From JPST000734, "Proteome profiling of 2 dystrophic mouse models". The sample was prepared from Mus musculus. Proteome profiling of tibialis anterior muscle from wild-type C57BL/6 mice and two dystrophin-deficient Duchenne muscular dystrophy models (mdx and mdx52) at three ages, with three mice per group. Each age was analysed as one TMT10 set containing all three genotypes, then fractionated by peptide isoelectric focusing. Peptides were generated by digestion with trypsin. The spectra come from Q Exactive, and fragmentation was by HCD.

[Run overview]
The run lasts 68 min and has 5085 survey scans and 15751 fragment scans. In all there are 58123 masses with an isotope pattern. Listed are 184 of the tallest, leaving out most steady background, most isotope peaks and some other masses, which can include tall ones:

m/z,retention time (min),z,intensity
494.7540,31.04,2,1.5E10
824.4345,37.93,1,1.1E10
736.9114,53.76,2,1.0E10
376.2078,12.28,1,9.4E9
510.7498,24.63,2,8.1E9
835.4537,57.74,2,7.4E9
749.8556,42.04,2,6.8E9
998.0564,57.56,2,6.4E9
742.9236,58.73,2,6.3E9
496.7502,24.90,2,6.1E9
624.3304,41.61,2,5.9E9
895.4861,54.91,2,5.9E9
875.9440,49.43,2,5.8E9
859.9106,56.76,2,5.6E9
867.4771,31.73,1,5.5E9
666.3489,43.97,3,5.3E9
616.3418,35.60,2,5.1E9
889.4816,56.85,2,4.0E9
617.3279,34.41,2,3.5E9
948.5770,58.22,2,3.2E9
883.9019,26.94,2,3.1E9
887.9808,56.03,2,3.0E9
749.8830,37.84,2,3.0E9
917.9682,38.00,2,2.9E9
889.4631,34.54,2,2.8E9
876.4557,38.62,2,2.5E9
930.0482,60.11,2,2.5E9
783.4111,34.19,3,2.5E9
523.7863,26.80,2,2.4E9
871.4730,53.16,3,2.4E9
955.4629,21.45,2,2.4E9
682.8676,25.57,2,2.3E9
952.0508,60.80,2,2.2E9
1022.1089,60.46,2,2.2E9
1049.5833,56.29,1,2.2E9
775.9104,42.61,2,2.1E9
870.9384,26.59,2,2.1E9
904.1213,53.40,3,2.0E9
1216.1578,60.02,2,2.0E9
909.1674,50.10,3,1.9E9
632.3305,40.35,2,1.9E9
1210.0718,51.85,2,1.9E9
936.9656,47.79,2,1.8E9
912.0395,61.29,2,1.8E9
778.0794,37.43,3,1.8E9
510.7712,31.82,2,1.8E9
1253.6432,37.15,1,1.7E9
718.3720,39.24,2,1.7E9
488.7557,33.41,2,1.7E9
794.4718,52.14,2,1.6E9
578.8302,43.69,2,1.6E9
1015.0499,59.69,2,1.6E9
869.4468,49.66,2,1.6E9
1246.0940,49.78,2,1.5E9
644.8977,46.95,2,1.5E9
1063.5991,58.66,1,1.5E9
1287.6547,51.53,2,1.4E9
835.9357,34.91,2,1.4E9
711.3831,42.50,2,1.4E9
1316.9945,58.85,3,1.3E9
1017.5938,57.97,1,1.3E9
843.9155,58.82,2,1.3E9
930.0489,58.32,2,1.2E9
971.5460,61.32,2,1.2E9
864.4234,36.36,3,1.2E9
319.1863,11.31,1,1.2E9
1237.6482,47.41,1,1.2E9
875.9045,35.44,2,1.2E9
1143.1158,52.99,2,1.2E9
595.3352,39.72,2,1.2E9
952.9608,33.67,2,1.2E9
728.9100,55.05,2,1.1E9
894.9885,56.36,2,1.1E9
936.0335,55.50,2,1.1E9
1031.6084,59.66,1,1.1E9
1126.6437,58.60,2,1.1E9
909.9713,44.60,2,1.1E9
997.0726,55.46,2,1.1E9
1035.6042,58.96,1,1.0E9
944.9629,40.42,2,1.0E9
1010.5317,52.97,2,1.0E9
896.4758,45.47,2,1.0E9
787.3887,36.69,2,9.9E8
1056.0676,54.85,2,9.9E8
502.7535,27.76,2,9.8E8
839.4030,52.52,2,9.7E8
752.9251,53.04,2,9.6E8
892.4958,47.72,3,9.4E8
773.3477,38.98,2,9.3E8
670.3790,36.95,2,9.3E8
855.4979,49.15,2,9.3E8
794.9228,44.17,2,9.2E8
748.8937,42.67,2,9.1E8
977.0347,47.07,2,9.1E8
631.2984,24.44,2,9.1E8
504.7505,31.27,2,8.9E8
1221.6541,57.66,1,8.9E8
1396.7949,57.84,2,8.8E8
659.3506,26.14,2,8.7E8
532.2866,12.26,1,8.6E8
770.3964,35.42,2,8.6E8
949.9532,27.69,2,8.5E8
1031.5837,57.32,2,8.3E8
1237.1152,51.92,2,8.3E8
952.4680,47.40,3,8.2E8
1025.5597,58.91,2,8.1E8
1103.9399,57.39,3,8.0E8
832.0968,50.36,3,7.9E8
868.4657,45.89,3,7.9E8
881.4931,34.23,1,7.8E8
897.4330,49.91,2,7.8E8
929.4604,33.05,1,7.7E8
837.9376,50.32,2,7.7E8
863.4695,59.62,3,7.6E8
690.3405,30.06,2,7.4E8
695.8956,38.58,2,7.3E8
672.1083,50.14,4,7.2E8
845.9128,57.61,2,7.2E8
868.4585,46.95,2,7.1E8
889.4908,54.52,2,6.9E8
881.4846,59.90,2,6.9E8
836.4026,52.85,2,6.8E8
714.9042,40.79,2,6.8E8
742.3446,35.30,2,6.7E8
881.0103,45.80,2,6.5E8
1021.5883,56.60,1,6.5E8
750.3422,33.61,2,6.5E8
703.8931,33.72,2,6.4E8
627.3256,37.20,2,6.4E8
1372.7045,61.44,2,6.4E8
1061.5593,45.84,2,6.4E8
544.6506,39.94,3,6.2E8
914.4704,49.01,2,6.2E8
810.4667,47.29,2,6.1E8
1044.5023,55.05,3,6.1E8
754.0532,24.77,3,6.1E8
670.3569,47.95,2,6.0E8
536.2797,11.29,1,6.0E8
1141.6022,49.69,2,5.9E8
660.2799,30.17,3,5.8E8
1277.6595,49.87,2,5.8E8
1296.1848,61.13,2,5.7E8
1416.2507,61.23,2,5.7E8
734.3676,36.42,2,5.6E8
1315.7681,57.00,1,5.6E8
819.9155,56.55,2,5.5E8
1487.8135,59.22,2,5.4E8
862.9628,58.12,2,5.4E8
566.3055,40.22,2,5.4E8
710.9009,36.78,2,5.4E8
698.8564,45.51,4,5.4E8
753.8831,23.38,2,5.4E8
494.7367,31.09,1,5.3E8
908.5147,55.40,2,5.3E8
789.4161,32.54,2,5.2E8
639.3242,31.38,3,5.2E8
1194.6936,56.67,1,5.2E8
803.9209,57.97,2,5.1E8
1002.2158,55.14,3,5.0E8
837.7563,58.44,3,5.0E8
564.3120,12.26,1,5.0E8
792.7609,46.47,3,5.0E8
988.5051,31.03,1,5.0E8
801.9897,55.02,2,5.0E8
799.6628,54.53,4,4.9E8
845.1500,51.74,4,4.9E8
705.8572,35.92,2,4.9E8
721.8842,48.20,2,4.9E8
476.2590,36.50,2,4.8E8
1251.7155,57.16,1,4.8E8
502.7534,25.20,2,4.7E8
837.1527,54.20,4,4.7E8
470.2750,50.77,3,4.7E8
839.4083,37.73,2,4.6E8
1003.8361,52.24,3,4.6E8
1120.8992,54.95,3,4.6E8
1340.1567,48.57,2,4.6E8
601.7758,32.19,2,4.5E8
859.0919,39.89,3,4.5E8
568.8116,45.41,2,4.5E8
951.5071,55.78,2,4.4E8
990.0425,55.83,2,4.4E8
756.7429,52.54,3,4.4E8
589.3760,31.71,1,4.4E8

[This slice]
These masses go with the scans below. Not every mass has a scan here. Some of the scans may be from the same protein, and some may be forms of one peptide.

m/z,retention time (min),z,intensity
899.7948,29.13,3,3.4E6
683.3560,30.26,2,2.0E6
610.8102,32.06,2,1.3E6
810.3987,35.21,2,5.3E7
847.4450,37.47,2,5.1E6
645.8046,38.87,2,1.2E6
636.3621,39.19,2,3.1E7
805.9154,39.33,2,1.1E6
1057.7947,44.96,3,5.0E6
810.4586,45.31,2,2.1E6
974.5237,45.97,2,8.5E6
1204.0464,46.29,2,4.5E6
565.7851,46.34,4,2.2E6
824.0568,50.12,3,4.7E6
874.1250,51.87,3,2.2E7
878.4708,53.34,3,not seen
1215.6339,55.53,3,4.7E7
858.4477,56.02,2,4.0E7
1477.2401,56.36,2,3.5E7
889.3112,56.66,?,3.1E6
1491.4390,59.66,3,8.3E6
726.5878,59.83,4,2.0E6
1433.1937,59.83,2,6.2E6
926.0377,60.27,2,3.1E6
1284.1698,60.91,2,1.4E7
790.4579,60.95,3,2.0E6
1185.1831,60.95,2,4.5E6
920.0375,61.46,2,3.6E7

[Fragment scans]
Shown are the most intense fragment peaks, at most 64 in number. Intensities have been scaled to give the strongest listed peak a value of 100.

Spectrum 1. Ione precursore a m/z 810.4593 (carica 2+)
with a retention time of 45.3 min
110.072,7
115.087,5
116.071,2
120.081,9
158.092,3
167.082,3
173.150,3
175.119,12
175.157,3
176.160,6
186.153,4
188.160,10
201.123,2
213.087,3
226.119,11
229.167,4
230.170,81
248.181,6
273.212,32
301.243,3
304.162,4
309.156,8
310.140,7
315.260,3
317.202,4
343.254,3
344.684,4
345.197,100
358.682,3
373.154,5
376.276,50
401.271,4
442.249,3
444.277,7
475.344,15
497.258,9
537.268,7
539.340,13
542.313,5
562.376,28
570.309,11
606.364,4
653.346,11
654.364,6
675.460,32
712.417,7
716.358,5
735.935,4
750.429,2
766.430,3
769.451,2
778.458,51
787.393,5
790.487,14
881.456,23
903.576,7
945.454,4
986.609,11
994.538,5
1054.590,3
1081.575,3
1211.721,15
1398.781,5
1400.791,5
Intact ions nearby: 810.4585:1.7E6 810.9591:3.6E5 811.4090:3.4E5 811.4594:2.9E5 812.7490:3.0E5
Interpreted peaks:
  345.197 b1
  230.170 cleaved tag
  778.458 parent-CH4SO 2+
  376.276 y1
  675.460 y4
  562.376 y3
  881.456 b6-CH4SO
  475.344 y2
  1211.721 y9-CH4SO
  790.487 y5
  570.309 b3
  986.609 y7-CH4SO
  653.346 b4-CH4SO
  903.576 y6
  542.313 a3
  373.154 int PQM[Oxidation]
  994.538 b7-CH4SO
  317.202 a1
  945.454 b6
  442.249 b2
  766.430 b5-CH4SO
  1081.575 b8-CH4SO
Peptide call: [TMT6plex]-DPQM[Oxidation]IDISVK[TMT6plex]
Conf.: 99%
Other contenders: nothing close
Source protein: Intermembrane lipid transfer protein VPS13A (Vps13a, Q5H8C4)

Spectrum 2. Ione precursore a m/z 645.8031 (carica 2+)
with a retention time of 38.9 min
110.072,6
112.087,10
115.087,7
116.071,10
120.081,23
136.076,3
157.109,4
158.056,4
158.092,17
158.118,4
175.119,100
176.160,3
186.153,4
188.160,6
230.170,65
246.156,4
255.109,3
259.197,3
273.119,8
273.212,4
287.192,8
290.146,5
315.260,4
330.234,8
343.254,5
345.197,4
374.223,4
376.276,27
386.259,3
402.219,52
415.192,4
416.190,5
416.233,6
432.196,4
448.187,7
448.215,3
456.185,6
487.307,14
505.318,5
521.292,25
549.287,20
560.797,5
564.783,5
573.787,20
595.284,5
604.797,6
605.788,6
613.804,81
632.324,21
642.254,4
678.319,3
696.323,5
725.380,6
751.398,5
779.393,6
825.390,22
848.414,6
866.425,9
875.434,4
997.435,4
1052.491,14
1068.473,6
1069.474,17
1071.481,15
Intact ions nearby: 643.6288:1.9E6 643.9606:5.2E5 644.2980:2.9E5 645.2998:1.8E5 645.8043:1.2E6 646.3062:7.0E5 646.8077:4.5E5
Interpreted peaks:
  175.119 y1
  613.804 parent-CH4SO 2+
  230.170 cleaved tag
  402.219 b2
  521.292 a3
  120.081 imm. F
  825.390 y7-CH4SO
  632.324 b4-CH4SO
  549.287 b3
  158.092 y1-NH3
  1052.491 b8-CH4SO
  112.087 imm. R-NH3
  866.425 b6-CH4SO
  273.119 y2-NH3
  287.192 b1
  779.393 b5-CH4SO
  696.323 b4
  595.284 y5
  290.146 y2
  157.109 y1-H2O
  374.223 a2
  259.197 a1
  678.319 b4-H2O
  448.215 y4
Peptide call: [TMT6plex]-GDFM[Oxidation]FSADR
Conf.: 99%
Other contenders: nothing close
Source protein: Uracil phosphoribosyltransferase homolog (Uprt, B1AVZ0)

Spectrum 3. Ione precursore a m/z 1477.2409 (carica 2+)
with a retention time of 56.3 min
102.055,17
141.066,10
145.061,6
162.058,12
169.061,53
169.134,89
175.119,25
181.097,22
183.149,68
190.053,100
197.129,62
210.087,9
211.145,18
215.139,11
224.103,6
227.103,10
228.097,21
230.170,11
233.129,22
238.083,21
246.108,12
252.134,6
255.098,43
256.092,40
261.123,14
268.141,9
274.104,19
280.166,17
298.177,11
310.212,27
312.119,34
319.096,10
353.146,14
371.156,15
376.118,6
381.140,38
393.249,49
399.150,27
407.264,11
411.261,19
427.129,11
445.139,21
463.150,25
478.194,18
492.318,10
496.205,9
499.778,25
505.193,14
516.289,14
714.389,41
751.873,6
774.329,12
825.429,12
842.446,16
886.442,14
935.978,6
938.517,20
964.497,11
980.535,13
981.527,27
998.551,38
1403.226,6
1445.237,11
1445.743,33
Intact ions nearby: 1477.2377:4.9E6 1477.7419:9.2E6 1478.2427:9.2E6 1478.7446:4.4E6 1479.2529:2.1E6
Interpreted peaks:
  190.053 b1
  255.098 b2-CH4SO
  714.389 y8
  256.092 int EGS-H2O
  998.551 y10
  312.119 b3-CH4SO
  1445.743 parent-CH4SO 2+ isotope
  399.150 b4-CH4SO
  981.527 y10-NH3
  310.212 int IPV
  175.119 y1
  463.150 b4
  445.139 b4-H2O
  274.104 int EGS
  411.261 int PVLT
  280.166 int SPI-H2O
  102.055 imm. E
  371.156 int EGSP
  505.193 int PYED
  516.289 y6
  886.442 y17 2+
  980.535 y10-H2O
  162.058 a1
  407.264 int PIPV
  1445.237 parent-CH4SO 2+
  298.177 int SPI
  319.096 b2
  496.205 b5-CH4SO
  935.978 y18 2+
  751.873 y14 2+
  376.118 b3
Peptide call: [Acetyl]-M[Oxidation]EGSPIPVLTVPTAPYEDQRPTGGGGLR
Conf.: 90%
Other contenders: nothing close
Source protein: Phosphoglucomutase-like protein 5 (Pgm5, Q8BZF8)

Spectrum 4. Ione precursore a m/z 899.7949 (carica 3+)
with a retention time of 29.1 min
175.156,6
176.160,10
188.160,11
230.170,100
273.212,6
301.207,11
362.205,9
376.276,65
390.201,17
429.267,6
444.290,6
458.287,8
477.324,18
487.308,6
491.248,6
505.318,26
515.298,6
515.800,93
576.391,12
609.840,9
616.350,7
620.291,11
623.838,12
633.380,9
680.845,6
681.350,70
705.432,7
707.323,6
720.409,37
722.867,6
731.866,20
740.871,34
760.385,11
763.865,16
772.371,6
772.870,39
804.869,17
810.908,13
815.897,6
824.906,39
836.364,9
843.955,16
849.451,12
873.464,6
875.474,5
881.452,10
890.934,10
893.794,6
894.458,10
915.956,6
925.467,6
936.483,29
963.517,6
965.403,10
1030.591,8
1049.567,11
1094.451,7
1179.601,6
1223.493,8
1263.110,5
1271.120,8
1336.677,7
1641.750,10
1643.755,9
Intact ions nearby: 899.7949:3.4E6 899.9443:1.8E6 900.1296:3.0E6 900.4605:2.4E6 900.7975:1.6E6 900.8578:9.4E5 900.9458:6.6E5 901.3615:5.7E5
Interpreted peaks:
  230.170 cleaved tag
  515.800 b5 2+
  681.350 b8 2+
  376.276 y1
  824.906 b11 2+
  720.409 y4
  936.483 y6
  505.318 y2
  623.838 b7 2+
  849.451 y5
  301.207 b1
  760.385 b10 2+
  1049.567 y7
  881.452 b12 2+
  633.380 y3
  458.287 b4 2+
  1030.591 b5
  1336.677 y10
  616.350 y3-NH3
  429.267 b2
  273.212 a1
  487.308 y2-H2O
  893.794 parent-H2O 3+
  915.956 b13-H2O 2+
  815.897 b11-H2O 2+
  722.867 b9-H2O 2+
Peptide call: [TMT6plex]-AQK[TMT6plex]EDSEDTGELSESQEK[TMT6plex]
Conf.: 99%
Other contenders: nothing close
Source protein: SH3 domain-binding glutamic acid-rich protein (Sh3bgr, Q9WUZ7)

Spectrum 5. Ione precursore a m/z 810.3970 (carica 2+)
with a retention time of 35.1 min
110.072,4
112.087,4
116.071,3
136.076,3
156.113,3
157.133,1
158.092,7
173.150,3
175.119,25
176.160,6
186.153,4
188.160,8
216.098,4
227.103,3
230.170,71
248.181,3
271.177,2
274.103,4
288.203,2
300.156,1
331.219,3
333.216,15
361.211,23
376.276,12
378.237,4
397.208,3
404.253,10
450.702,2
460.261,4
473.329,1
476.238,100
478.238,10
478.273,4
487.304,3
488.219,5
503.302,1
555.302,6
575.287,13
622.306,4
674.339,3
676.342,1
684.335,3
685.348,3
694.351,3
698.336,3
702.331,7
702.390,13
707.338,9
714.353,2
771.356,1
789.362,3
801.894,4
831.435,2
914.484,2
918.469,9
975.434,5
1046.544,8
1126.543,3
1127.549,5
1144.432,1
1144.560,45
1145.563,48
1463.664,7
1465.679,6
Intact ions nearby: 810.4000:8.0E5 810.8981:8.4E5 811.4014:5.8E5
Interpreted peaks:
  476.238 b2
  230.170 cleaved tag
  1145.563 y11 isotope
  1144.560 y11
  175.119 y1
  361.211 b1
  333.216 a1
  702.390 y7
  918.469 y9
  702.331 b4
  158.092 y1-NH3
  975.434 b7
  112.087 imm. R-NH3
  216.098 int SQ
  274.103 int SEG
  801.894 parent-NH3 2+
  487.304 y4
  227.103 int PE
  1126.543 y11-H2O
  674.339 a4
  789.362 b5
  271.177 y2-NH3
  831.435 y8
  288.203 y2
  771.356 b5-H2O
Peptide call: [TMT6plex]-MDPESEGASQALR
Conf.: 99%
Other contenders: nothing close
Source protein: Pre-B-cell leukemia transcription factor-interacting protein 1 (Pbxip1, Q3TVI8)

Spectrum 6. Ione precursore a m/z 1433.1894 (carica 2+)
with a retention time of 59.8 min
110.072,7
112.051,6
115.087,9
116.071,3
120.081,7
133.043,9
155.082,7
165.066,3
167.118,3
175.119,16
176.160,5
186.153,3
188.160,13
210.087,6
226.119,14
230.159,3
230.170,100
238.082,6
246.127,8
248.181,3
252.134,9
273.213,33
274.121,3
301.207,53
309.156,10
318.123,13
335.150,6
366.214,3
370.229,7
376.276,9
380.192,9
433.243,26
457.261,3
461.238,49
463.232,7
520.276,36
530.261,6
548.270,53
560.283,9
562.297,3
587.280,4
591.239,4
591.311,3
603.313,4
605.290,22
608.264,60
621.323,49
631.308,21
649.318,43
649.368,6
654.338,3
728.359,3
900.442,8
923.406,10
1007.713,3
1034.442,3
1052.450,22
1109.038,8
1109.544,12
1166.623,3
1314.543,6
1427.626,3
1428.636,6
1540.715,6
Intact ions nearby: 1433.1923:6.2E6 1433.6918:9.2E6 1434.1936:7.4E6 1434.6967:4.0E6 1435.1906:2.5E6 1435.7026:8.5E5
Interpreted peaks:
  230.170 cleaved tag
  608.264 y4
  548.270 b3
  301.207 b1
  461.238 b2
  621.323 a4
  649.318 b4
  520.276 a3
  273.213 a1
  433.243 a2
  1052.450 y8
  631.308 b4-H2O
  175.119 y1
  226.119 int PQ
  318.123 y2-NH3
  1109.544 y19 2+ isotope
  923.406 y7
  133.043 imm. C(cam)
  380.192 int PGPQ
  252.134 int PPG
  900.442 b7
  1109.038 y19 2+
  246.127 int C[Carbamidomethyl]L-CO
  155.082 int PG
  120.081 imm. F
  1540.715 y12
  335.150 y2
  530.261 b3-H2O
  1314.543 y10
  591.239 y4-NH3
  274.121 int C[Carbamidomethyl]L
  728.359 b5-H2O
  1427.626 y11
  1034.442 y8-H2O
Peptide call: [TMT6plex]-AC[Carbamidomethyl]STPPGPQTVLIFDELSDC[Carbamidomethyl]LC[Carbamidomethyl]R
Conf.: 99%
Other contenders: nothing close
Source protein: Mitochondrial intermediate peptidase (Mipep, A6H611)

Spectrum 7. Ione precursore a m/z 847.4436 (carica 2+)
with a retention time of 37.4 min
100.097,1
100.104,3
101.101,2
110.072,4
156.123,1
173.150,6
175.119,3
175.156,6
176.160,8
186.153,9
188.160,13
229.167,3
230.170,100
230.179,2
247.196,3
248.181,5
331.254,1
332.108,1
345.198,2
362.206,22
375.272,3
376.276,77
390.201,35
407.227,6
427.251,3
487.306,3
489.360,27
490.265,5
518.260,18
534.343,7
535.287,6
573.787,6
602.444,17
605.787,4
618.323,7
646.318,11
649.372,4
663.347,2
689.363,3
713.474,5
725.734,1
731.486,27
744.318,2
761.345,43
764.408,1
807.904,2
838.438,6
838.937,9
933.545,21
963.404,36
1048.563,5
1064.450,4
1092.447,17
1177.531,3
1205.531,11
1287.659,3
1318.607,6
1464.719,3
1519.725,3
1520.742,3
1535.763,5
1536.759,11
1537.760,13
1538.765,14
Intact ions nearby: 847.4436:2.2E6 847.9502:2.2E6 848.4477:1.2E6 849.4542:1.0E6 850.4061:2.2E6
Interpreted peaks:
  230.170 cleaved tag
  376.276 y1
  761.345 b4
  963.404 b6
  390.201 b1
  489.360 y2
  731.486 y4
  362.206 a1
  933.545 y6
  518.260 b2
  1092.447 b7
  602.444 y3
  1205.531 b8
  646.318 b3
  838.937 parent-NH3 2+
  618.323 a3
  1318.607 b9
  838.438 parent-H2O 2+
  490.265 a2
  713.474 y4-H2O
  1048.563 y7
  1064.450 a7
  1177.531 a8
  1287.659 y9-NH3
  744.318 b4-NH3
  332.108 int SDE
Peptide call: [TMT6plex]-C[Carbamidomethyl]QQDSDELLK[TMT6plex]
Conf.: 99%
Other contenders: nothing close
Source protein: Ubiquitin-like modifier-activating enzyme 6 (Uba6, Q8C7R4)

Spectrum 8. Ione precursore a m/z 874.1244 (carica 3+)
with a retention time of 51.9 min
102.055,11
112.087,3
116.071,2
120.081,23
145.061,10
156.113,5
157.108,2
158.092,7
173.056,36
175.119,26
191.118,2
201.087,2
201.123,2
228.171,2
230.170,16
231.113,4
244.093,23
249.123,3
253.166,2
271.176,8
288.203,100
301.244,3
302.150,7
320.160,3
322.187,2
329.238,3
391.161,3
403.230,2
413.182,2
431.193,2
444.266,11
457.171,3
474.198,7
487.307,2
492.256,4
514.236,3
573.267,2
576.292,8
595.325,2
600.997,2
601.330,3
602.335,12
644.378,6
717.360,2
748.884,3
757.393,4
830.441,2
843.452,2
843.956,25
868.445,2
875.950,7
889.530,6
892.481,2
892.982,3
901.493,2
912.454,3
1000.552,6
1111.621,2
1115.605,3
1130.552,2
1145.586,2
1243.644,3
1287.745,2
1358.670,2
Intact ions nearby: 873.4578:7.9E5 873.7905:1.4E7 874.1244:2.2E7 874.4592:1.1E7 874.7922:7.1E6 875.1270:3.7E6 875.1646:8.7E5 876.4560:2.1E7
Interpreted peaks:
  288.203 y2
  175.119 y1
  230.170 cleaved tag
  102.055 imm. E
  444.266 b2
  271.176 y2-NH3
  158.092 y1-NH3
  644.378 b4
  112.087 imm. R-NH3
  403.230 y7 2+
  1145.586 y20 2+
  157.108 y1-H2O
  868.445 parent-NH3 3+
Peptide call: [TMT6plex]-TP[Oxidation]SLGALEDRVRDC[Carbamidomethyl]ITESSLR
Conf.: 40%
Other contenders: [TMT6plex]-VVESMQSTLDAEIRSRNDALR at M+1 (confidence 5%)
Source protein: Coiled-coil domain-containing protein 158 (Ccdc158, Q8CDI6), if the peptide is right

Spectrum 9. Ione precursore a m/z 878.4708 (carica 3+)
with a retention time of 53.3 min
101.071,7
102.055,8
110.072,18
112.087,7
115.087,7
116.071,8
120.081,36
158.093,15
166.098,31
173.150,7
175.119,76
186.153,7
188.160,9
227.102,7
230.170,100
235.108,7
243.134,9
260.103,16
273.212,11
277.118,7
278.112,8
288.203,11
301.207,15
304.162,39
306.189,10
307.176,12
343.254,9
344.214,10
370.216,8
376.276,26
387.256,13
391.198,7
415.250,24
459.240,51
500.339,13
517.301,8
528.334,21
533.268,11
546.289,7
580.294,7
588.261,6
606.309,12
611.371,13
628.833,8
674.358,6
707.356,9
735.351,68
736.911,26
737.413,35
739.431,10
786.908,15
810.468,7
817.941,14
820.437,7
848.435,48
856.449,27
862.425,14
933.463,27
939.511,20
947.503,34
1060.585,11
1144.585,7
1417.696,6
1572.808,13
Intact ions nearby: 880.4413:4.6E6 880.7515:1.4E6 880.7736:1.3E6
Interpreted peaks:
  230.170 cleaved tag
  175.119 y1
  735.351 b4
  459.240 b2
  848.435 b5
  304.162 y2
  120.081 imm. F
  947.503 b6
  786.908 y11 2+
  158.093 y1-NH3
  1572.808 y11
  606.309 b3
  1060.585 b7
  344.214 b1
  707.356 a4
  102.055 imm. E
  112.087 imm. R-NH3
  546.289 y4
  820.437 a5
Peptide call: [TMT6plex]-NDFEIVLPENAEK[TMT6plex]ELEER at M+1
Conf.: 99%
Other contenders: nothing close
Source protein: Cell division cycle 5-like protein (Cdc5l, Q6A068)

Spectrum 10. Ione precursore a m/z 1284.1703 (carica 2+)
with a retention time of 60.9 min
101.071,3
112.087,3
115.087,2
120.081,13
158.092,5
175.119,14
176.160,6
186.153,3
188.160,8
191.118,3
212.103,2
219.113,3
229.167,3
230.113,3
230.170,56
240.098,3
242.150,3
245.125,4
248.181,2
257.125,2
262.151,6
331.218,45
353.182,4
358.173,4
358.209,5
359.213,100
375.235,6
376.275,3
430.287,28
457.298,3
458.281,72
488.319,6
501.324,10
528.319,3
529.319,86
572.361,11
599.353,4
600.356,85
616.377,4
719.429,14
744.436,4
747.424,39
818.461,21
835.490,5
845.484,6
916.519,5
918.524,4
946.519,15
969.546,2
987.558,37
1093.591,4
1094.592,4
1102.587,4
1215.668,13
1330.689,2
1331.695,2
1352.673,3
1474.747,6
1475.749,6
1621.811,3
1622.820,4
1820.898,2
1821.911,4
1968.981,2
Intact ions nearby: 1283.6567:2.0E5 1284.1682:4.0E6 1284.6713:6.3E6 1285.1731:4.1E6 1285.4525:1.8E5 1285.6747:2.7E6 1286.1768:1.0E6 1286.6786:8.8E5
Interpreted peaks:
  359.213 b1
  529.319 b3
  600.356 b4
  458.281 b2
  230.170 cleaved tag
  331.218 a1
  747.424 b5
  987.558 y9
  430.287 a2
  818.461 b6
  946.519 b7
  175.119 y1
  719.429 a5
  120.081 imm. F
  1215.668 y11
  572.361 a4
  501.324 a3
  488.319 y4
  262.151 y2
  845.484 y7
  1475.749 y14 isotope
  1474.747 y14
  375.235 y3
  916.519 y8
  358.209 y3-NH3
  158.092 y1-NH3
  918.524 a7
  1102.587 y10
  1622.820 y15 isotope
  245.125 y2-NH3
  616.377 y5
  1821.911 y17 isotope
  1094.592 b8 isotope
  599.353 y5-NH3
  358.173 int TQQ
  1093.591 b8
  744.436 y6
  219.113 int AF
  230.113 int TQ
  101.071 imm. Q
  1352.673 b11
  1621.811 y15
  112.087 imm. R-NH3
  191.118 int AF-CO
  242.150 int QL
  969.546 y9-H2O
  212.103 int TQ-H2O
  1330.689 y12
  1331.695 y12 isotope
  1820.898 y17
  257.125 int QQ
Peptide call: [TMT6plex]-EVAAFAQFGSDLDAATQQLLSR
Conf.: 99%
Other contenders: nothing close
Source protein: ATP synthase F(1) complex subunit alpha, mitochondrial (Atp5f1a, Q03265)

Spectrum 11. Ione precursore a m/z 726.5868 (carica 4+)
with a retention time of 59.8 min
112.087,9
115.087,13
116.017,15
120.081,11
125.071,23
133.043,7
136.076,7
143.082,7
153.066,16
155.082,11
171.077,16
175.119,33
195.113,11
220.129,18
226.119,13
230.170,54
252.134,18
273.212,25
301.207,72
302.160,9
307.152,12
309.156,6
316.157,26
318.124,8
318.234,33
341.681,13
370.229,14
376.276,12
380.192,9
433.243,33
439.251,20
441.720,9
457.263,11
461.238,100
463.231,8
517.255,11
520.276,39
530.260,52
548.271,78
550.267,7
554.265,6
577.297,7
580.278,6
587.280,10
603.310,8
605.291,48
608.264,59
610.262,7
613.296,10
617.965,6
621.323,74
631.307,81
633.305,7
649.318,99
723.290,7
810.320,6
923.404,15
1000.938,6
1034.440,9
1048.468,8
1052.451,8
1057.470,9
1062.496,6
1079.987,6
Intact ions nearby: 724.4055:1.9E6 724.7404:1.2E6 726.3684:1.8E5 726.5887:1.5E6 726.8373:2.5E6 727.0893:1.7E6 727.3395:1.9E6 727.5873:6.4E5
Interpreted peaks:
  461.238 b2
  649.318 b4
  631.307 b4-H2O
  548.271 b3
  621.323 a4
  301.207 b1
  608.264 y4
  230.170 cleaved tag
  530.260 b3-H2O
  520.276 a3
  175.119 y1
  433.243 a2
  273.212 a1
  252.134 int PPG
  923.404 y7
  226.119 int PQ
  120.081 imm. F
  155.082 int PG
  195.113 int PP
  1034.440 y8-H2O
  112.087 imm. R-NH3
  380.192 int PGPQ
  318.124 y2-NH3
  1052.451 y8
  133.043 imm. C(cam)
  723.290 y5
  810.320 y6
Peptide call: [TMT6plex]-AC[Carbamidomethyl]STPPGPQTVLIFDELSDC[Carbamidomethyl]LC[Carbamidomethyl]R and a calcium ion in place of two protons (+37.947 Da), position not fixed by the fragments
Conf.: 40%
Other contenders: nothing close
Source protein: Mitochondrial intermediate peptidase (Mipep, A6H611), if the peptide is right

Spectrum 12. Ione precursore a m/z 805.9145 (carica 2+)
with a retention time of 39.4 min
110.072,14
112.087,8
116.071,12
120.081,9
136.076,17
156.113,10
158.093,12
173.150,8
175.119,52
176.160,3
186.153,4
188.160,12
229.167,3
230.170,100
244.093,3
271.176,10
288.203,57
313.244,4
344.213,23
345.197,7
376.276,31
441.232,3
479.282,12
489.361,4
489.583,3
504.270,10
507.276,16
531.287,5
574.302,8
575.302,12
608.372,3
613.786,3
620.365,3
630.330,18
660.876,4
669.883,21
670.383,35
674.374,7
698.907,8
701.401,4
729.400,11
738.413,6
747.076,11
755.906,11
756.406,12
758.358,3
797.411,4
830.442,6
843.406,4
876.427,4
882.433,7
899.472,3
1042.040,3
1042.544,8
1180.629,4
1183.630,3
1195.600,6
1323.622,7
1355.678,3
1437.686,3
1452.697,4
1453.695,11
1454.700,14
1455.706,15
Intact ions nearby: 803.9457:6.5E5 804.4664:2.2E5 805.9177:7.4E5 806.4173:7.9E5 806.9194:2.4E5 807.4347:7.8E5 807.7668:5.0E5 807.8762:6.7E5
Interpreted peaks:
  230.170 cleaved tag
  288.203 y2
  175.119 y1
  630.330 b3
  136.076 imm. Y
  158.093 y1-NH3
  729.400 b4
  271.176 y2-NH3
  112.087 imm. R-NH3
  1323.622 b10
  882.433 y8
  830.442 b5
  531.287 y5
  701.401 a4
  899.472 b6-H2O
  244.093 int GGE
Peptide call: [TMT6plex]-GDK[Succinyl]VTSYGGELR
Conf.: 90%
Other contenders: nothing close
Source protein: Basement membrane-specific heparan sulfate proteoglycan core protein (Hspg2, Q05793)

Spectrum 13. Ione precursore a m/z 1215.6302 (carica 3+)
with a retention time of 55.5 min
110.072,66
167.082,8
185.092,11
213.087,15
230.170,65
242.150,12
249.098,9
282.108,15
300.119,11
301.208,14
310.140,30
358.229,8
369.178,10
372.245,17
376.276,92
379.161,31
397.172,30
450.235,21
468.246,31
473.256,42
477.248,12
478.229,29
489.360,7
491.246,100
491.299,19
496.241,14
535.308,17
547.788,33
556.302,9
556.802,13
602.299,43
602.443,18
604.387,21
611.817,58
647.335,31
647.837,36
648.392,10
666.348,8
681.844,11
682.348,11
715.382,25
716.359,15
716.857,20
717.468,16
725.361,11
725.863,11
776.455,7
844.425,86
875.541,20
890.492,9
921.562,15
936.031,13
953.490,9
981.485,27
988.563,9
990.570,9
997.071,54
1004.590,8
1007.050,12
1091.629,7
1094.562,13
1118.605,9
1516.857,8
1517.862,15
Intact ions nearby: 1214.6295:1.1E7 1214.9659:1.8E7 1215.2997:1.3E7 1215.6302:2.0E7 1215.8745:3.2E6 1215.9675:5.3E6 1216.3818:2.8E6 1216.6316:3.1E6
Interpreted peaks:
  491.246 b6 2+
  376.276 y1
  844.425 b5
  110.072 imm. H
  230.170 cleaved tag
  611.817 b8 2+
  602.299 b3
  473.256 b2
  647.837 b9 2+ isotope
  547.788 b7 2+
  647.335 b9 2+
  310.140 int PPD
  397.172 int PPDS
  981.485 b6
  715.382 b4
  604.387 y3
  491.299 y2
  717.468 y4
  282.108 int PDS-H2O
  921.562 y6
  1517.862 y12-CH4SO isotope
  213.087 int PD
  496.241 int PPDSV
  1094.562 b7
  242.150 int LQ
  300.119 int PDS
  682.348 b10-H2O 2+ isotope
  681.844 b10-H2O 2+
  185.092 int PS
  725.863 b11-H2O 2+ isotope
  725.361 b11-H2O 2+
  953.490 a6
  167.082 int PS-H2O
  1516.857 y12-CH4SO
  358.229 b1
  1091.629 y8-CH4SO
Peptide call: [TMT6plex]-QDEIEHLQASSVPPDSVPSLQSM[Oxidation]GFLLDK[TMT6plex] at M+3
Conf.: 60%
Other contenders: [TMT6plex]-QDEIEHLQASSVPPDSVPSLQ[Deamidated]SM[Oxidation]GFLLDK[TMT6plex] at M+2 (confidence 25%)
Source protein: Pre-B-cell leukemia transcription factor-interacting protein 1 (Pbxip1, Q3TVI8)

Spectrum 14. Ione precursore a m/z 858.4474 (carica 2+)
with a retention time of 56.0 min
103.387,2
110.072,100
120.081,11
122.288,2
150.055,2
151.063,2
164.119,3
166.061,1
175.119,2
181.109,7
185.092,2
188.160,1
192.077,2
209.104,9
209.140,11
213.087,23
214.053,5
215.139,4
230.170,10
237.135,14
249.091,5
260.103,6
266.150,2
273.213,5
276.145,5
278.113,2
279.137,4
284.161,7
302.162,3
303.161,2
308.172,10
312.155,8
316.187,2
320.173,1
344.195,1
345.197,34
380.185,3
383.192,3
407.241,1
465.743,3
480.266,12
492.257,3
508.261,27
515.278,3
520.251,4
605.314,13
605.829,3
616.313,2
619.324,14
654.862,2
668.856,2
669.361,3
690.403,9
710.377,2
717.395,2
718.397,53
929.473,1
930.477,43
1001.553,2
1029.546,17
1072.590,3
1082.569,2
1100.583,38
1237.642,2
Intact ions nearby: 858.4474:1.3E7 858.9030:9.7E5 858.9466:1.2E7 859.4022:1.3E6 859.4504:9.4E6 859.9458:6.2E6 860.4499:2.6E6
Interpreted peaks:
  110.072 imm. H
  718.397 b4
  930.477 b6
  1100.583 b8
  345.197 b1
  508.261 b2
  213.087 int PD
  1029.546 b7
  237.135 int HV
  619.324 b9 2+
  605.314 b3
  480.266 a2
  209.140 int HV-CO
  230.170 cleaved tag
  308.172 int VAH
  209.104 int AH
  690.403 a4
  312.155 int PDV
  181.109 int AH-CO
  249.091 int TM[Oxidation]
  279.137 y2
  215.139 y2-CH4SO
  520.251 int PDVAH
  1072.590 a8
  383.192 int PDVA
  380.185 y3
  669.361 b10 2+ isotope
  710.377 b11-H2O 2+
  185.092 int PD-CO
  316.187 y3-CH4SO
  616.313 y5
  668.856 b10 2+
  1001.553 a7
  1082.569 b8-H2O
  1237.642 b9
  407.241 int VAHV
Peptide call: [TMT6plex]-DYPLPDVAHVTM[Oxidation]L
Conf.: 99%
Other contenders: nothing close
Source protein: Cytochrome c oxidase subunit 4 isoform 1, mitochondrial (Cox4i1, P19783)

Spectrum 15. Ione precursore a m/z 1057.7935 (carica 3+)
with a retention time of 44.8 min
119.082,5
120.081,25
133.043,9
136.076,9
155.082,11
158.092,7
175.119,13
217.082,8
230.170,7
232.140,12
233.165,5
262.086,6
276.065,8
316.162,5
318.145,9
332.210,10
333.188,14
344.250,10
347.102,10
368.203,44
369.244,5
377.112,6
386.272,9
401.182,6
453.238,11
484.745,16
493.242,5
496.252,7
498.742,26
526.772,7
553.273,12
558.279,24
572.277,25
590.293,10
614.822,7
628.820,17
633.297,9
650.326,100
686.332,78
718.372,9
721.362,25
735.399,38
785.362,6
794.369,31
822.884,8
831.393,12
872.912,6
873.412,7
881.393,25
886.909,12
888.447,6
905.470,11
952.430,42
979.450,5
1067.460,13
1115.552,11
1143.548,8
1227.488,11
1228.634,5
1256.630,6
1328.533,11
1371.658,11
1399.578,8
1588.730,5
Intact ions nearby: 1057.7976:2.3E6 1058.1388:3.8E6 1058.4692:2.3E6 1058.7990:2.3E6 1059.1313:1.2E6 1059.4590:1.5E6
Interpreted peaks:
  650.326 y6
  686.332 b9 2+
  368.203 b4 2+
  952.430 y9
  735.399 b4
  794.369 b11 2+
  498.742 b6 2+
  120.081 imm. F
  881.393 y8
  721.362 y7
  572.277 b7 2+
  628.820 b8 2+
  333.188 y3
  175.119 y1
  1067.460 y10
  553.273 y5
  232.140 y2
  886.909 b13 2+
  155.082 int PG
  1371.658 b9
  1328.533 y12
  1115.552 a7
  1227.488 y11
  347.102 int C[Carbamidomethyl]DA
  633.297 y6-NH3
  386.272 b1
  318.145 int PGY
  136.076 imm. Y
  718.372 b4-NH3
  133.043 imm. C(cam)
  822.884 b12 2+
  1399.578 y13
  276.065 int C[Carbamidomethyl]D
  217.082 int DT
  1143.548 b7
  158.092 y1-NH3
  496.252 y4
  230.170 cleaved tag
  785.362 b11-H2O 2+
  262.086 int TC[Carbamidomethyl]
  1256.630 b8
  377.112 int DTC[Carbamidomethyl]
  979.450 b6-NH3
  1228.634 a8
  316.162 y3-NH3
Peptide call: [TMT6plex]-RFSDTC[Carbamidomethyl]FLDTDGQATC[Carbamidomethyl]DAC[Carbamidomethyl]APGYTGR
Conf.: 99%
Other contenders: nothing close
Source protein: Basement membrane-specific heparan sulfate proteoglycan core protein (Hspg2, Q05793)

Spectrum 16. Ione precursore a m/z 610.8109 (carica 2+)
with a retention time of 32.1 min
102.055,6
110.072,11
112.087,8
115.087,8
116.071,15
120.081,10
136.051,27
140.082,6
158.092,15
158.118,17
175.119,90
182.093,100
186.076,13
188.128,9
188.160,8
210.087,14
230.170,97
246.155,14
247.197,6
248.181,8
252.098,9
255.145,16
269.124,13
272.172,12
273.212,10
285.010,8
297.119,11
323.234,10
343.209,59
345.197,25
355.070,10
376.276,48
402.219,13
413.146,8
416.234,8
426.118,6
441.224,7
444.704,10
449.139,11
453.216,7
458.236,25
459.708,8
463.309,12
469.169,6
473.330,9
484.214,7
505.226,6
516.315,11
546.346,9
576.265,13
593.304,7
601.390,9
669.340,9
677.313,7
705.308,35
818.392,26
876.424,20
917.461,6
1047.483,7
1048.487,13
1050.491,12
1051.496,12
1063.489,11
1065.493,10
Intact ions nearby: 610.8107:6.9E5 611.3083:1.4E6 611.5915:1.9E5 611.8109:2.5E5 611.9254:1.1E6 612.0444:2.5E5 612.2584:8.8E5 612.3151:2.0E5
Interpreted peaks:
  230.170 cleaved tag
  175.119 y1
  705.308 b4
  818.392 b5
  345.197 b1
  876.424 y7
  158.092 y1-NH3
  576.265 b3
  516.315 y4
  112.087 imm. R-NH3
  416.234 b2
  677.313 a4
  102.055 imm. E
  917.461 b6
Peptide call: [TMT6plex]-DAC[Carbamidomethyl]ELVER
Conf.: 99%
Other contenders: nothing close
Source protein: Translation machinery-associated protein 16 (Tma16, Q9CR02)

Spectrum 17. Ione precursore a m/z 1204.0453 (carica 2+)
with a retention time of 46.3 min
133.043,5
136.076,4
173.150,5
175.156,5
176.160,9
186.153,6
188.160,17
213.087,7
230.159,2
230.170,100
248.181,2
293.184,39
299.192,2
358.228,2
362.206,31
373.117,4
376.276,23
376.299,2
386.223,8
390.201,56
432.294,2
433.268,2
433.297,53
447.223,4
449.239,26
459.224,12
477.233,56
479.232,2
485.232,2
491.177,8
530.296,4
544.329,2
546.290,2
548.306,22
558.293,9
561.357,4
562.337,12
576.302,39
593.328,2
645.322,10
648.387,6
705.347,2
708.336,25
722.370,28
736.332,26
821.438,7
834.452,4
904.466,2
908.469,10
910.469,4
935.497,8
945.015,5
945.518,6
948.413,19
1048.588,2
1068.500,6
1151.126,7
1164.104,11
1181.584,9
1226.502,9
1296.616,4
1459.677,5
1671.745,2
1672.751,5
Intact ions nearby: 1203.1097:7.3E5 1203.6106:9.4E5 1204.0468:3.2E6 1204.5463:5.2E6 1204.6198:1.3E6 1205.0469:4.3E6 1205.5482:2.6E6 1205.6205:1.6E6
Interpreted peaks:
  230.170 cleaved tag
  390.201 b1
  477.233 b2
  433.297 y2
  576.302 b3
  362.206 a1
  722.370 y4
  736.332 b4
  449.239 a2
  708.336 a4
  376.276 y1
  548.306 a3
  948.413 b6
  562.337 y3
  459.224 b2-H2O
  908.469 y6
  1181.584 y8
  1226.502 b8
  558.293 b3-H2O
  491.177 int PDYD
  213.087 int PD
  821.438 y5
  1068.500 y7
  1459.677 y10
  133.043 imm. C(cam)
  373.117 int C[Carbamidomethyl]PD
  136.076 imm. Y
  1296.616 y9
  1671.745 y12
  544.329 y3-H2O
  705.347 y4-NH3
Peptide call: [TMT6plex]-C[Carbamidomethyl]SVC[Carbamidomethyl]PDYDLC[Carbamidomethyl]SVC[Carbamidomethyl]EGK[TMT6plex]
Conf.: 99%
Other contenders: nothing close
Source protein: Sequestosome-1 (Sqstm1, Q64337)

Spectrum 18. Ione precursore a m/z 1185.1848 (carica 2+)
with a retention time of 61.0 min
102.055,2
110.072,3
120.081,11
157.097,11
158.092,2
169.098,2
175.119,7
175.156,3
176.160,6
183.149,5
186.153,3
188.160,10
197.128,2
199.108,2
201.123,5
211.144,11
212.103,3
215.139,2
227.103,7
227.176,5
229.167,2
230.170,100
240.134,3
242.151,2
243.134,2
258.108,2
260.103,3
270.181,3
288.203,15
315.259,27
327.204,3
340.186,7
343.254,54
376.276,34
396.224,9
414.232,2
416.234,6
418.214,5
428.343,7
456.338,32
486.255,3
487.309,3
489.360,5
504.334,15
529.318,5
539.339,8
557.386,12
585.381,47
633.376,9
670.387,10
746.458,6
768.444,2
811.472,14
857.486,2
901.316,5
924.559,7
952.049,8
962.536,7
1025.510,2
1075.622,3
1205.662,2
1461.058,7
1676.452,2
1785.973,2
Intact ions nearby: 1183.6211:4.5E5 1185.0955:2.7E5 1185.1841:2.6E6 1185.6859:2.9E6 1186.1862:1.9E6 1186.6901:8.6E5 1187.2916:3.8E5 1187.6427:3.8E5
Interpreted peaks:
  230.170 cleaved tag
  343.254 b1
  585.381 b3
  376.276 y1
  456.338 b2
  315.259 a1
  504.334 y2
  811.472 b5
  557.386 a3
  633.376 y3
  962.536 y6
  340.186 int LEP
  227.103 int EP
  924.559 b6
  428.343 a2
  746.458 y4
  227.176 int LL
  201.123 int IS
  487.309 y2-NH3
  1075.622 y7
  215.139 int LE-CO
  102.055 imm. E
  857.486 y5-H2O
  199.108 int EP-CO
  258.108 int QE
  242.151 int LQ
  243.134 int LE
Peptide call: [TMT6plex]-LLEPELLQEISEIEQK[TMT6plex]
Conf.: 99%
Other contenders: nothing close
Source protein: E3 ubiquitin-protein ligase DTX3L (Dtx3l, Q3UIR3)

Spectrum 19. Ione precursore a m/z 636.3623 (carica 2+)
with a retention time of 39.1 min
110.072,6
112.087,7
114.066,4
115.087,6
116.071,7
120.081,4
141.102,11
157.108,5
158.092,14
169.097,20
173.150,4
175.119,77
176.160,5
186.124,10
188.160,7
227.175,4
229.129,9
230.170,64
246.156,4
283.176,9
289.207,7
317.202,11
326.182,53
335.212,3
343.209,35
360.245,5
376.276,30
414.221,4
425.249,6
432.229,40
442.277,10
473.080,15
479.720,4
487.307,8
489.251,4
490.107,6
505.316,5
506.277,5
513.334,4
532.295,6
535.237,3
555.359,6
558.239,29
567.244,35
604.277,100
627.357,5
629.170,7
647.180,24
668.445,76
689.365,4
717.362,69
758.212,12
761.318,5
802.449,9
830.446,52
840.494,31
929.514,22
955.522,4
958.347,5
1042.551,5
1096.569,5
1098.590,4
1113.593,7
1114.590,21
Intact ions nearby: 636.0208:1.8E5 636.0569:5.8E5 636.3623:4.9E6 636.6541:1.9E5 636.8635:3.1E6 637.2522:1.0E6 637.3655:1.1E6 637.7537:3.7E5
Interpreted peaks:
  604.277 b4
  175.119 y1
  668.445 y6
  717.362 b5
  230.170 cleaved tag
  326.182 y3-NH3
  830.446 b6
  432.229 b2
  343.209 y3
  840.494 y8
  929.514 b7
  169.097 int PA
  158.092 y1-NH3
  317.202 b1
  141.102 int PA-CO
  442.277 y4
  802.449 a6
  229.129 y2-NH3
  289.207 a1
  112.087 imm. R-NH3
  555.359 y5
  425.249 y4-NH3
  627.357 parent-H2O 2+
  157.108 y1-H2O
  414.221 b2-H2O
  227.175 int LI
  955.522 y9
  489.251 b3
  246.156 y2
  689.365 a5
Peptide call: [TMT6plex]-SDGDLIVPAR
Conf.: 99%
Other contenders: nothing close
Source protein: Methylmalonic aciduria type A homolog, mitochondrial (Mmaa, Q8C7H1)

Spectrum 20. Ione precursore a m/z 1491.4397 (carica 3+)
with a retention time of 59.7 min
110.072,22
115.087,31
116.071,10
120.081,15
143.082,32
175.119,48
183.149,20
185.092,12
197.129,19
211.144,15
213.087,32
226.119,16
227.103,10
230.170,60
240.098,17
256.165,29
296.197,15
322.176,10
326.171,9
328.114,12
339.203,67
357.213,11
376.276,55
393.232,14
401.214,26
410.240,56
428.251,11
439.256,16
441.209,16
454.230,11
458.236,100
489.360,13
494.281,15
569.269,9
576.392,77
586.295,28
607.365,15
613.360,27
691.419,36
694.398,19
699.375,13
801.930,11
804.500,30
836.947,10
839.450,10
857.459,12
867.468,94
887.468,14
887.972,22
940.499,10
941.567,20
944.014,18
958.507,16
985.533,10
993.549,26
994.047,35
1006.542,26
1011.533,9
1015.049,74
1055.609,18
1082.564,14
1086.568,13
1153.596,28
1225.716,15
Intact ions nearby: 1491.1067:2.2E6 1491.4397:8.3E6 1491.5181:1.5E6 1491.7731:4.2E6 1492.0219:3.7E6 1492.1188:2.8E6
Interpreted peaks:
  458.236 y4
  867.468 y8
  230.170 cleaved tag
  410.240 int QPAL
  175.119 y1
  586.295 y5
  1153.596 y11
  401.214 y3
  694.398 b4
  439.256 int PLLD
  958.507 b6
  441.209 y4-NH3
  226.119 int AGP
  607.365 b3
  494.281 b2
  393.232 b1
  1082.564 y10
  1086.568 b8
  699.375 y6
  857.459 b5
  328.114 int DPD
  454.230 int PDIQ
  940.499 b6-H2O
  839.450 b5-H2O
  569.269 y5-NH3
  326.171 int LDP
  1011.533 b7-H2O
Peptide call: [TMT6plex]-YTLSYTAGPQGSPLLDPDIQITGNNIM[Oxidation]LVASQPALQGPER at M+1
Conf.: 65%
Other contenders: [TMT6plex]-YTLSYTAGPQGSP[Oxidation]LLDPDIQITGNNIMLVASQPALQGPER at M+1 (confidence 5%); [TMT6plex]-YTLSYTAGP[Oxidation]QGSPLLDPDIQITGNNIMLVASQPALQGPER at M+1 (confidence 5%); [TMT6plex]-YTLSYTAGPQGSPLLDP[Oxidation]DIQITGNNIMLVASQPALQGPER at M+1 (confidence 5%)
Source protein: Basement membrane-specific heparan sulfate proteoglycan core protein (Hspg2, Q05793), if the peptide is right

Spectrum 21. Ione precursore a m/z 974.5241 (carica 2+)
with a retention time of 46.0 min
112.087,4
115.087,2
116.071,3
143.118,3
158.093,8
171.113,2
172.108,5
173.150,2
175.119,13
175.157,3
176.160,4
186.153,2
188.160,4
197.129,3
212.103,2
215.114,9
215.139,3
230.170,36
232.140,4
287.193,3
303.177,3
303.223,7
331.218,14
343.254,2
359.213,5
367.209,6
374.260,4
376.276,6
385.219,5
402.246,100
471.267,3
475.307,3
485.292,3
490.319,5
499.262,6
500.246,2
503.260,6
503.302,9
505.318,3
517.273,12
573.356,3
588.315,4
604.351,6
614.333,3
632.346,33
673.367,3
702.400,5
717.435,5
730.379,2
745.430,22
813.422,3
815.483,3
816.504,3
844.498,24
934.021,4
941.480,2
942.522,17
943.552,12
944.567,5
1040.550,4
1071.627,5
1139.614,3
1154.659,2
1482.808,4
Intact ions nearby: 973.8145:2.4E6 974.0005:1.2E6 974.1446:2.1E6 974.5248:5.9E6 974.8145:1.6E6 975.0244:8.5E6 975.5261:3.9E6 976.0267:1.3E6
Interpreted peaks:
  402.246 y4
  230.170 cleaved tag
  632.346 b4
  844.498 b6
  745.430 b5
  942.522 parent-CH4SO 2+
  331.218 b1
  175.119 y1
  517.273 y5
  215.114 y2-NH3
  503.302 b3
  158.093 y1-NH3
  303.223 a1
  604.351 a4
  1071.627 b8
  717.435 a5
  385.219 y4-NH3
  232.140 y2
  112.087 imm. R-NH3
  1040.550 y11-CH4SO
  1482.808 b13-CH4SO
  374.260 a2
  588.315 y6
  816.504 a6
  143.118 int GI-CO
  1139.614 y12-CH4SO
  614.333 b4-H2O
  813.422 y9-CH4SO
  475.307 a3
  485.292 b3-H2O
  500.246 y5-NH3
  1154.659 b9-CH4SO
  171.113 int GI
  730.379 y8
  941.480 y10-CH4SO
Peptide call: [TMT6plex]-TATEIVVQM[Oxidation]AAAN[Deamidated]GIGR
Conf.: 99%
Other contenders: nothing close
Source protein: Phosphoglucomutase-like protein 5 (Pgm5, Q8BZF8)

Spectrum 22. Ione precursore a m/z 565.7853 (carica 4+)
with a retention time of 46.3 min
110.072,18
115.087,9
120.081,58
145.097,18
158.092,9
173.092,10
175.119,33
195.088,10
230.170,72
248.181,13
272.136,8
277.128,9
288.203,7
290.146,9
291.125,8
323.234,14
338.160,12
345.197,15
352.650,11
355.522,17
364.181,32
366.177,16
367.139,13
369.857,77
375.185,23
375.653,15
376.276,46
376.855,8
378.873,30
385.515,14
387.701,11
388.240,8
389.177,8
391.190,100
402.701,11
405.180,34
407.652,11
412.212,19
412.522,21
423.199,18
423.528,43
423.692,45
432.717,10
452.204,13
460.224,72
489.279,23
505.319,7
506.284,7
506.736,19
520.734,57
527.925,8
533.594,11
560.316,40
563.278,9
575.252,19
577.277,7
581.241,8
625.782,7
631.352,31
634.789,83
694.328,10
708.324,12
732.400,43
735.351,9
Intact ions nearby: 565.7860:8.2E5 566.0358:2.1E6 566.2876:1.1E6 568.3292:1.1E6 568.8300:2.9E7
Interpreted peaks:
  634.789 b9 2+
  460.224 b2
  230.170 cleaved tag
  120.081 imm. F
  520.734 b7 2+
  423.692 b5 2+
  732.400 y7
  423.528 b9 3+
  560.316 y5
  175.119 y1
  631.352 y6
  489.279 y4
  575.252 b3
  423.199 int N[Deamidated]GHI
  145.097 int TA-CO
  110.072 imm. H
  366.177 b4 2+
  345.197 b1
  452.204 b6 2+
  708.324 b10 2+
  195.088 int GH
  173.092 int TA
  158.092 y1-NH3
  272.136 int DR
  577.277 b8 2+
  288.203 y2
  625.782 b9-H2O 2+
Peptide call: [TMT6plex]-DDDRN[Deamidated]GHIDFITAASNLR
Conf.: 98%
Other contenders: nothing close
Source protein: Ubiquitin-like modifier-activating enzyme 6 (Uba6, Q8C7R4)

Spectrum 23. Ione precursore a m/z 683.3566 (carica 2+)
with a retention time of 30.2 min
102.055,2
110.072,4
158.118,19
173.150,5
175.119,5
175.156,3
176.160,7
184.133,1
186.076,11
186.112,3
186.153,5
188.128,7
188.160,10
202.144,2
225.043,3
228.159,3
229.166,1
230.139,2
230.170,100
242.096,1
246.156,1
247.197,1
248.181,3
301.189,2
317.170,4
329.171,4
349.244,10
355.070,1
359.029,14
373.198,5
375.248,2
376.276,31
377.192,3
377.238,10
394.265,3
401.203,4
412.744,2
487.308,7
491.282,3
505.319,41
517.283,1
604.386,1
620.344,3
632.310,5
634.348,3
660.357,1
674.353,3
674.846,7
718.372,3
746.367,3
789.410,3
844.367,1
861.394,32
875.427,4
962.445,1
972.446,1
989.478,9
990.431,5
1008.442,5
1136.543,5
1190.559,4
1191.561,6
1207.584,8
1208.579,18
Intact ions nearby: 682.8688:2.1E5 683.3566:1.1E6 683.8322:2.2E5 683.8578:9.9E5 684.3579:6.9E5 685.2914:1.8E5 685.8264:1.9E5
Interpreted peaks:
  230.170 cleaved tag
  505.319 y2
  861.394 b6
  376.276 y1
  377.238 b1
  349.244 a1
  989.478 y7
  487.308 y2-H2O
  674.846 parent-NH3 2+
  990.431 b7
  875.427 y6
  746.367 b5
  491.282 b2
  620.344 y3
  718.372 a5
  674.353 parent-H2O 2+
  102.055 imm. E
  972.446 y7-NH3
  844.367 b6-NH3
  962.445 a7
Peptide call: [TMT6plex]-FND[Dehydrated]GTDEK[TMT6plex]
Conf.: 75%
Other contenders: [TMT6plex]-FNDGT[Dehydrated]DEK[TMT6plex] (confidence 10%)
Source protein: ATP synthase F(1) complex subunit alpha, mitochondrial (Atp5f1a, Q03265)

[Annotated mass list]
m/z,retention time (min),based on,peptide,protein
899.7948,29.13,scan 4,[TMT6plex]-AQK[TMT6plex]EDSEDTGELSESQEK[TMT6plex],Sh3bgr
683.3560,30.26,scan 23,[TMT6plex]-FND[Dehydrated]GTDEK[TMT6plex] (site uncertain),Atp5f1a
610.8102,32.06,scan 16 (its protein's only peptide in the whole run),[TMT6plex]-DAC[Carbamidomethyl]ELVER,Tma16 (rests on one peptide)
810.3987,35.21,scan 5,[TMT6plex]-MDPESEGASQALR,Pbxip1
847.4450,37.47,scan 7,[TMT6plex]-C[Carbamidomethyl]QQDSDELLK[TMT6plex],Uba6
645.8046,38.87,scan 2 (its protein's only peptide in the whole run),[TMT6plex]-GDFM[Oxidation]FSADR,Uprt (rests on one peptide)
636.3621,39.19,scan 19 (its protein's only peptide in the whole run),[TMT6plex]-SDGDLIVPAR,Mmaa (rests on one peptide)
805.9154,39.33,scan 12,[TMT6plex]-GDK[Succinyl]VTSYGGELR,Hspg2
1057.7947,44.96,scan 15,[TMT6plex]-RFSDTC[Carbamidomethyl]FLDTDGQATC[Carbamidomethyl]DAC[Carbamidomethyl]APGYTGR,Hspg2
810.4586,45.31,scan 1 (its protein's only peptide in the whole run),[TMT6plex]-DPQM[Oxidation]IDISVK[TMT6plex],Vps13a (rests on one peptide)
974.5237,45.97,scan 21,[TMT6plex]-TATEIVVQM[Oxidation]AAAN[Deamidated]GIGR,Pgm5
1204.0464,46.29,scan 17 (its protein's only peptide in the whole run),[TMT6plex]-C[Carbamidomethyl]SVC[Carbamidomethyl]PDYDLC[Carbamidomethyl]SVC[Carbamidomethyl]EGK[TMT6plex],Sqstm1 (rests on one peptide)
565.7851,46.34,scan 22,[TMT6plex]-DDDRN[Deamidated]GHIDFITAASNLR,Uba6
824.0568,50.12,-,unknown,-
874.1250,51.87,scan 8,[TMT6plex]-TP[Oxidation]SLGALEDRVRDC[Carbamidomethyl]ITESSLR (only a guess),"Ccdc158, if the peptide is right"
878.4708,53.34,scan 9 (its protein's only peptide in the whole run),[TMT6plex]-NDFEIVLPENAEK[TMT6plex]ELEER at M+1,Cdc5l (rests on one peptide)
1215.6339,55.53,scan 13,[TMT6plex]-QDEIEHLQASSVPPDSVPSLQSM[Oxidation]GFLLDK[TMT6plex] at M+3 (uncertain),Pbxip1
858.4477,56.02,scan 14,[TMT6plex]-DYPLPDVAHVTM[Oxidation]L,Cox4i1
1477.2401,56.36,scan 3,[Acetyl]-M[Oxidation]EGSPIPVLTVPTAPYEDQRPTGGGGLR,Pgm5
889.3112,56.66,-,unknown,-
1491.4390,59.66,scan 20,[TMT6plex]-YTLSYTAGPQGSPLLDPDIQITGNNIM[Oxidation]LVASQPALQGPER at M+1 (uncertain),"Hspg2, if the peptide is right"
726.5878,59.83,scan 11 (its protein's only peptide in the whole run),[TMT6plex]-AC[Carbamidomethyl]STPPGPQTVLIFDELSDC[Carbamidomethyl]LC[Carbamidomethyl]R + a calcium ion in place of two protons (+37.947 Da) (site open) (only a guess),"Mipep, if the peptide is right (rests on one peptide)"
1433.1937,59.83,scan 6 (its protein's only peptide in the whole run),[TMT6plex]-AC[Carbamidomethyl]STPPGPQTVLIFDELSDC[Carbamidomethyl]LC[Carbamidomethyl]R,Mipep (rests on one peptide)
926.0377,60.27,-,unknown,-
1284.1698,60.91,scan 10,[TMT6plex]-EVAAFAQFGSDLDAATQQLLSR,Atp5f1a
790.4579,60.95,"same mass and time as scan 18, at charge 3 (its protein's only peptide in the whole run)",[TMT6plex]-LLEPELLQEISEIEQK[TMT6plex],Dtx3l (rests on one peptide)
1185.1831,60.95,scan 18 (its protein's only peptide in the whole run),[TMT6plex]-LLEPELLQEISEIEQK[TMT6plex],Dtx3l (rests on one peptide)
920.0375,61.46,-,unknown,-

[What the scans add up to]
- Scans 3 and 21: 2 peptides of Phosphoglucomutase-like protein 5 (Pgm5, Q8BZF8). These scans cover residues 1-28 and 74-90 of its 567 residues.
- Scans 5 and 13: 2 peptides of Pre-B-cell leukemia transcription factor-interacting protein 1 (Pbxip1, Q3TVI8). These scans cover residues 30-42 and 246-274 of its 727 residues.
- Scans 7 and 22: 2 peptides of Ubiquitin-like modifier-activating enzyme 6 (Uba6, Q8C7R4). These scans cover residues 347-356 and 852-869 of its 1053 residues.
- Scans 10 and 23: 2 peptides of ATP synthase F(1) complex subunit alpha, mitochondrial (Atp5f1a, Q03265). These scans cover residues 232-239 and 442-463 of its 553 residues.
- Scans 12 and 15: 2 peptides of Basement membrane-specific heparan sulfate proteoglycan core protein (Hspg2, Q05793). These scans cover residues 824-849 and 999-1010 of its 3707 residues. Scan 20 may belong here too.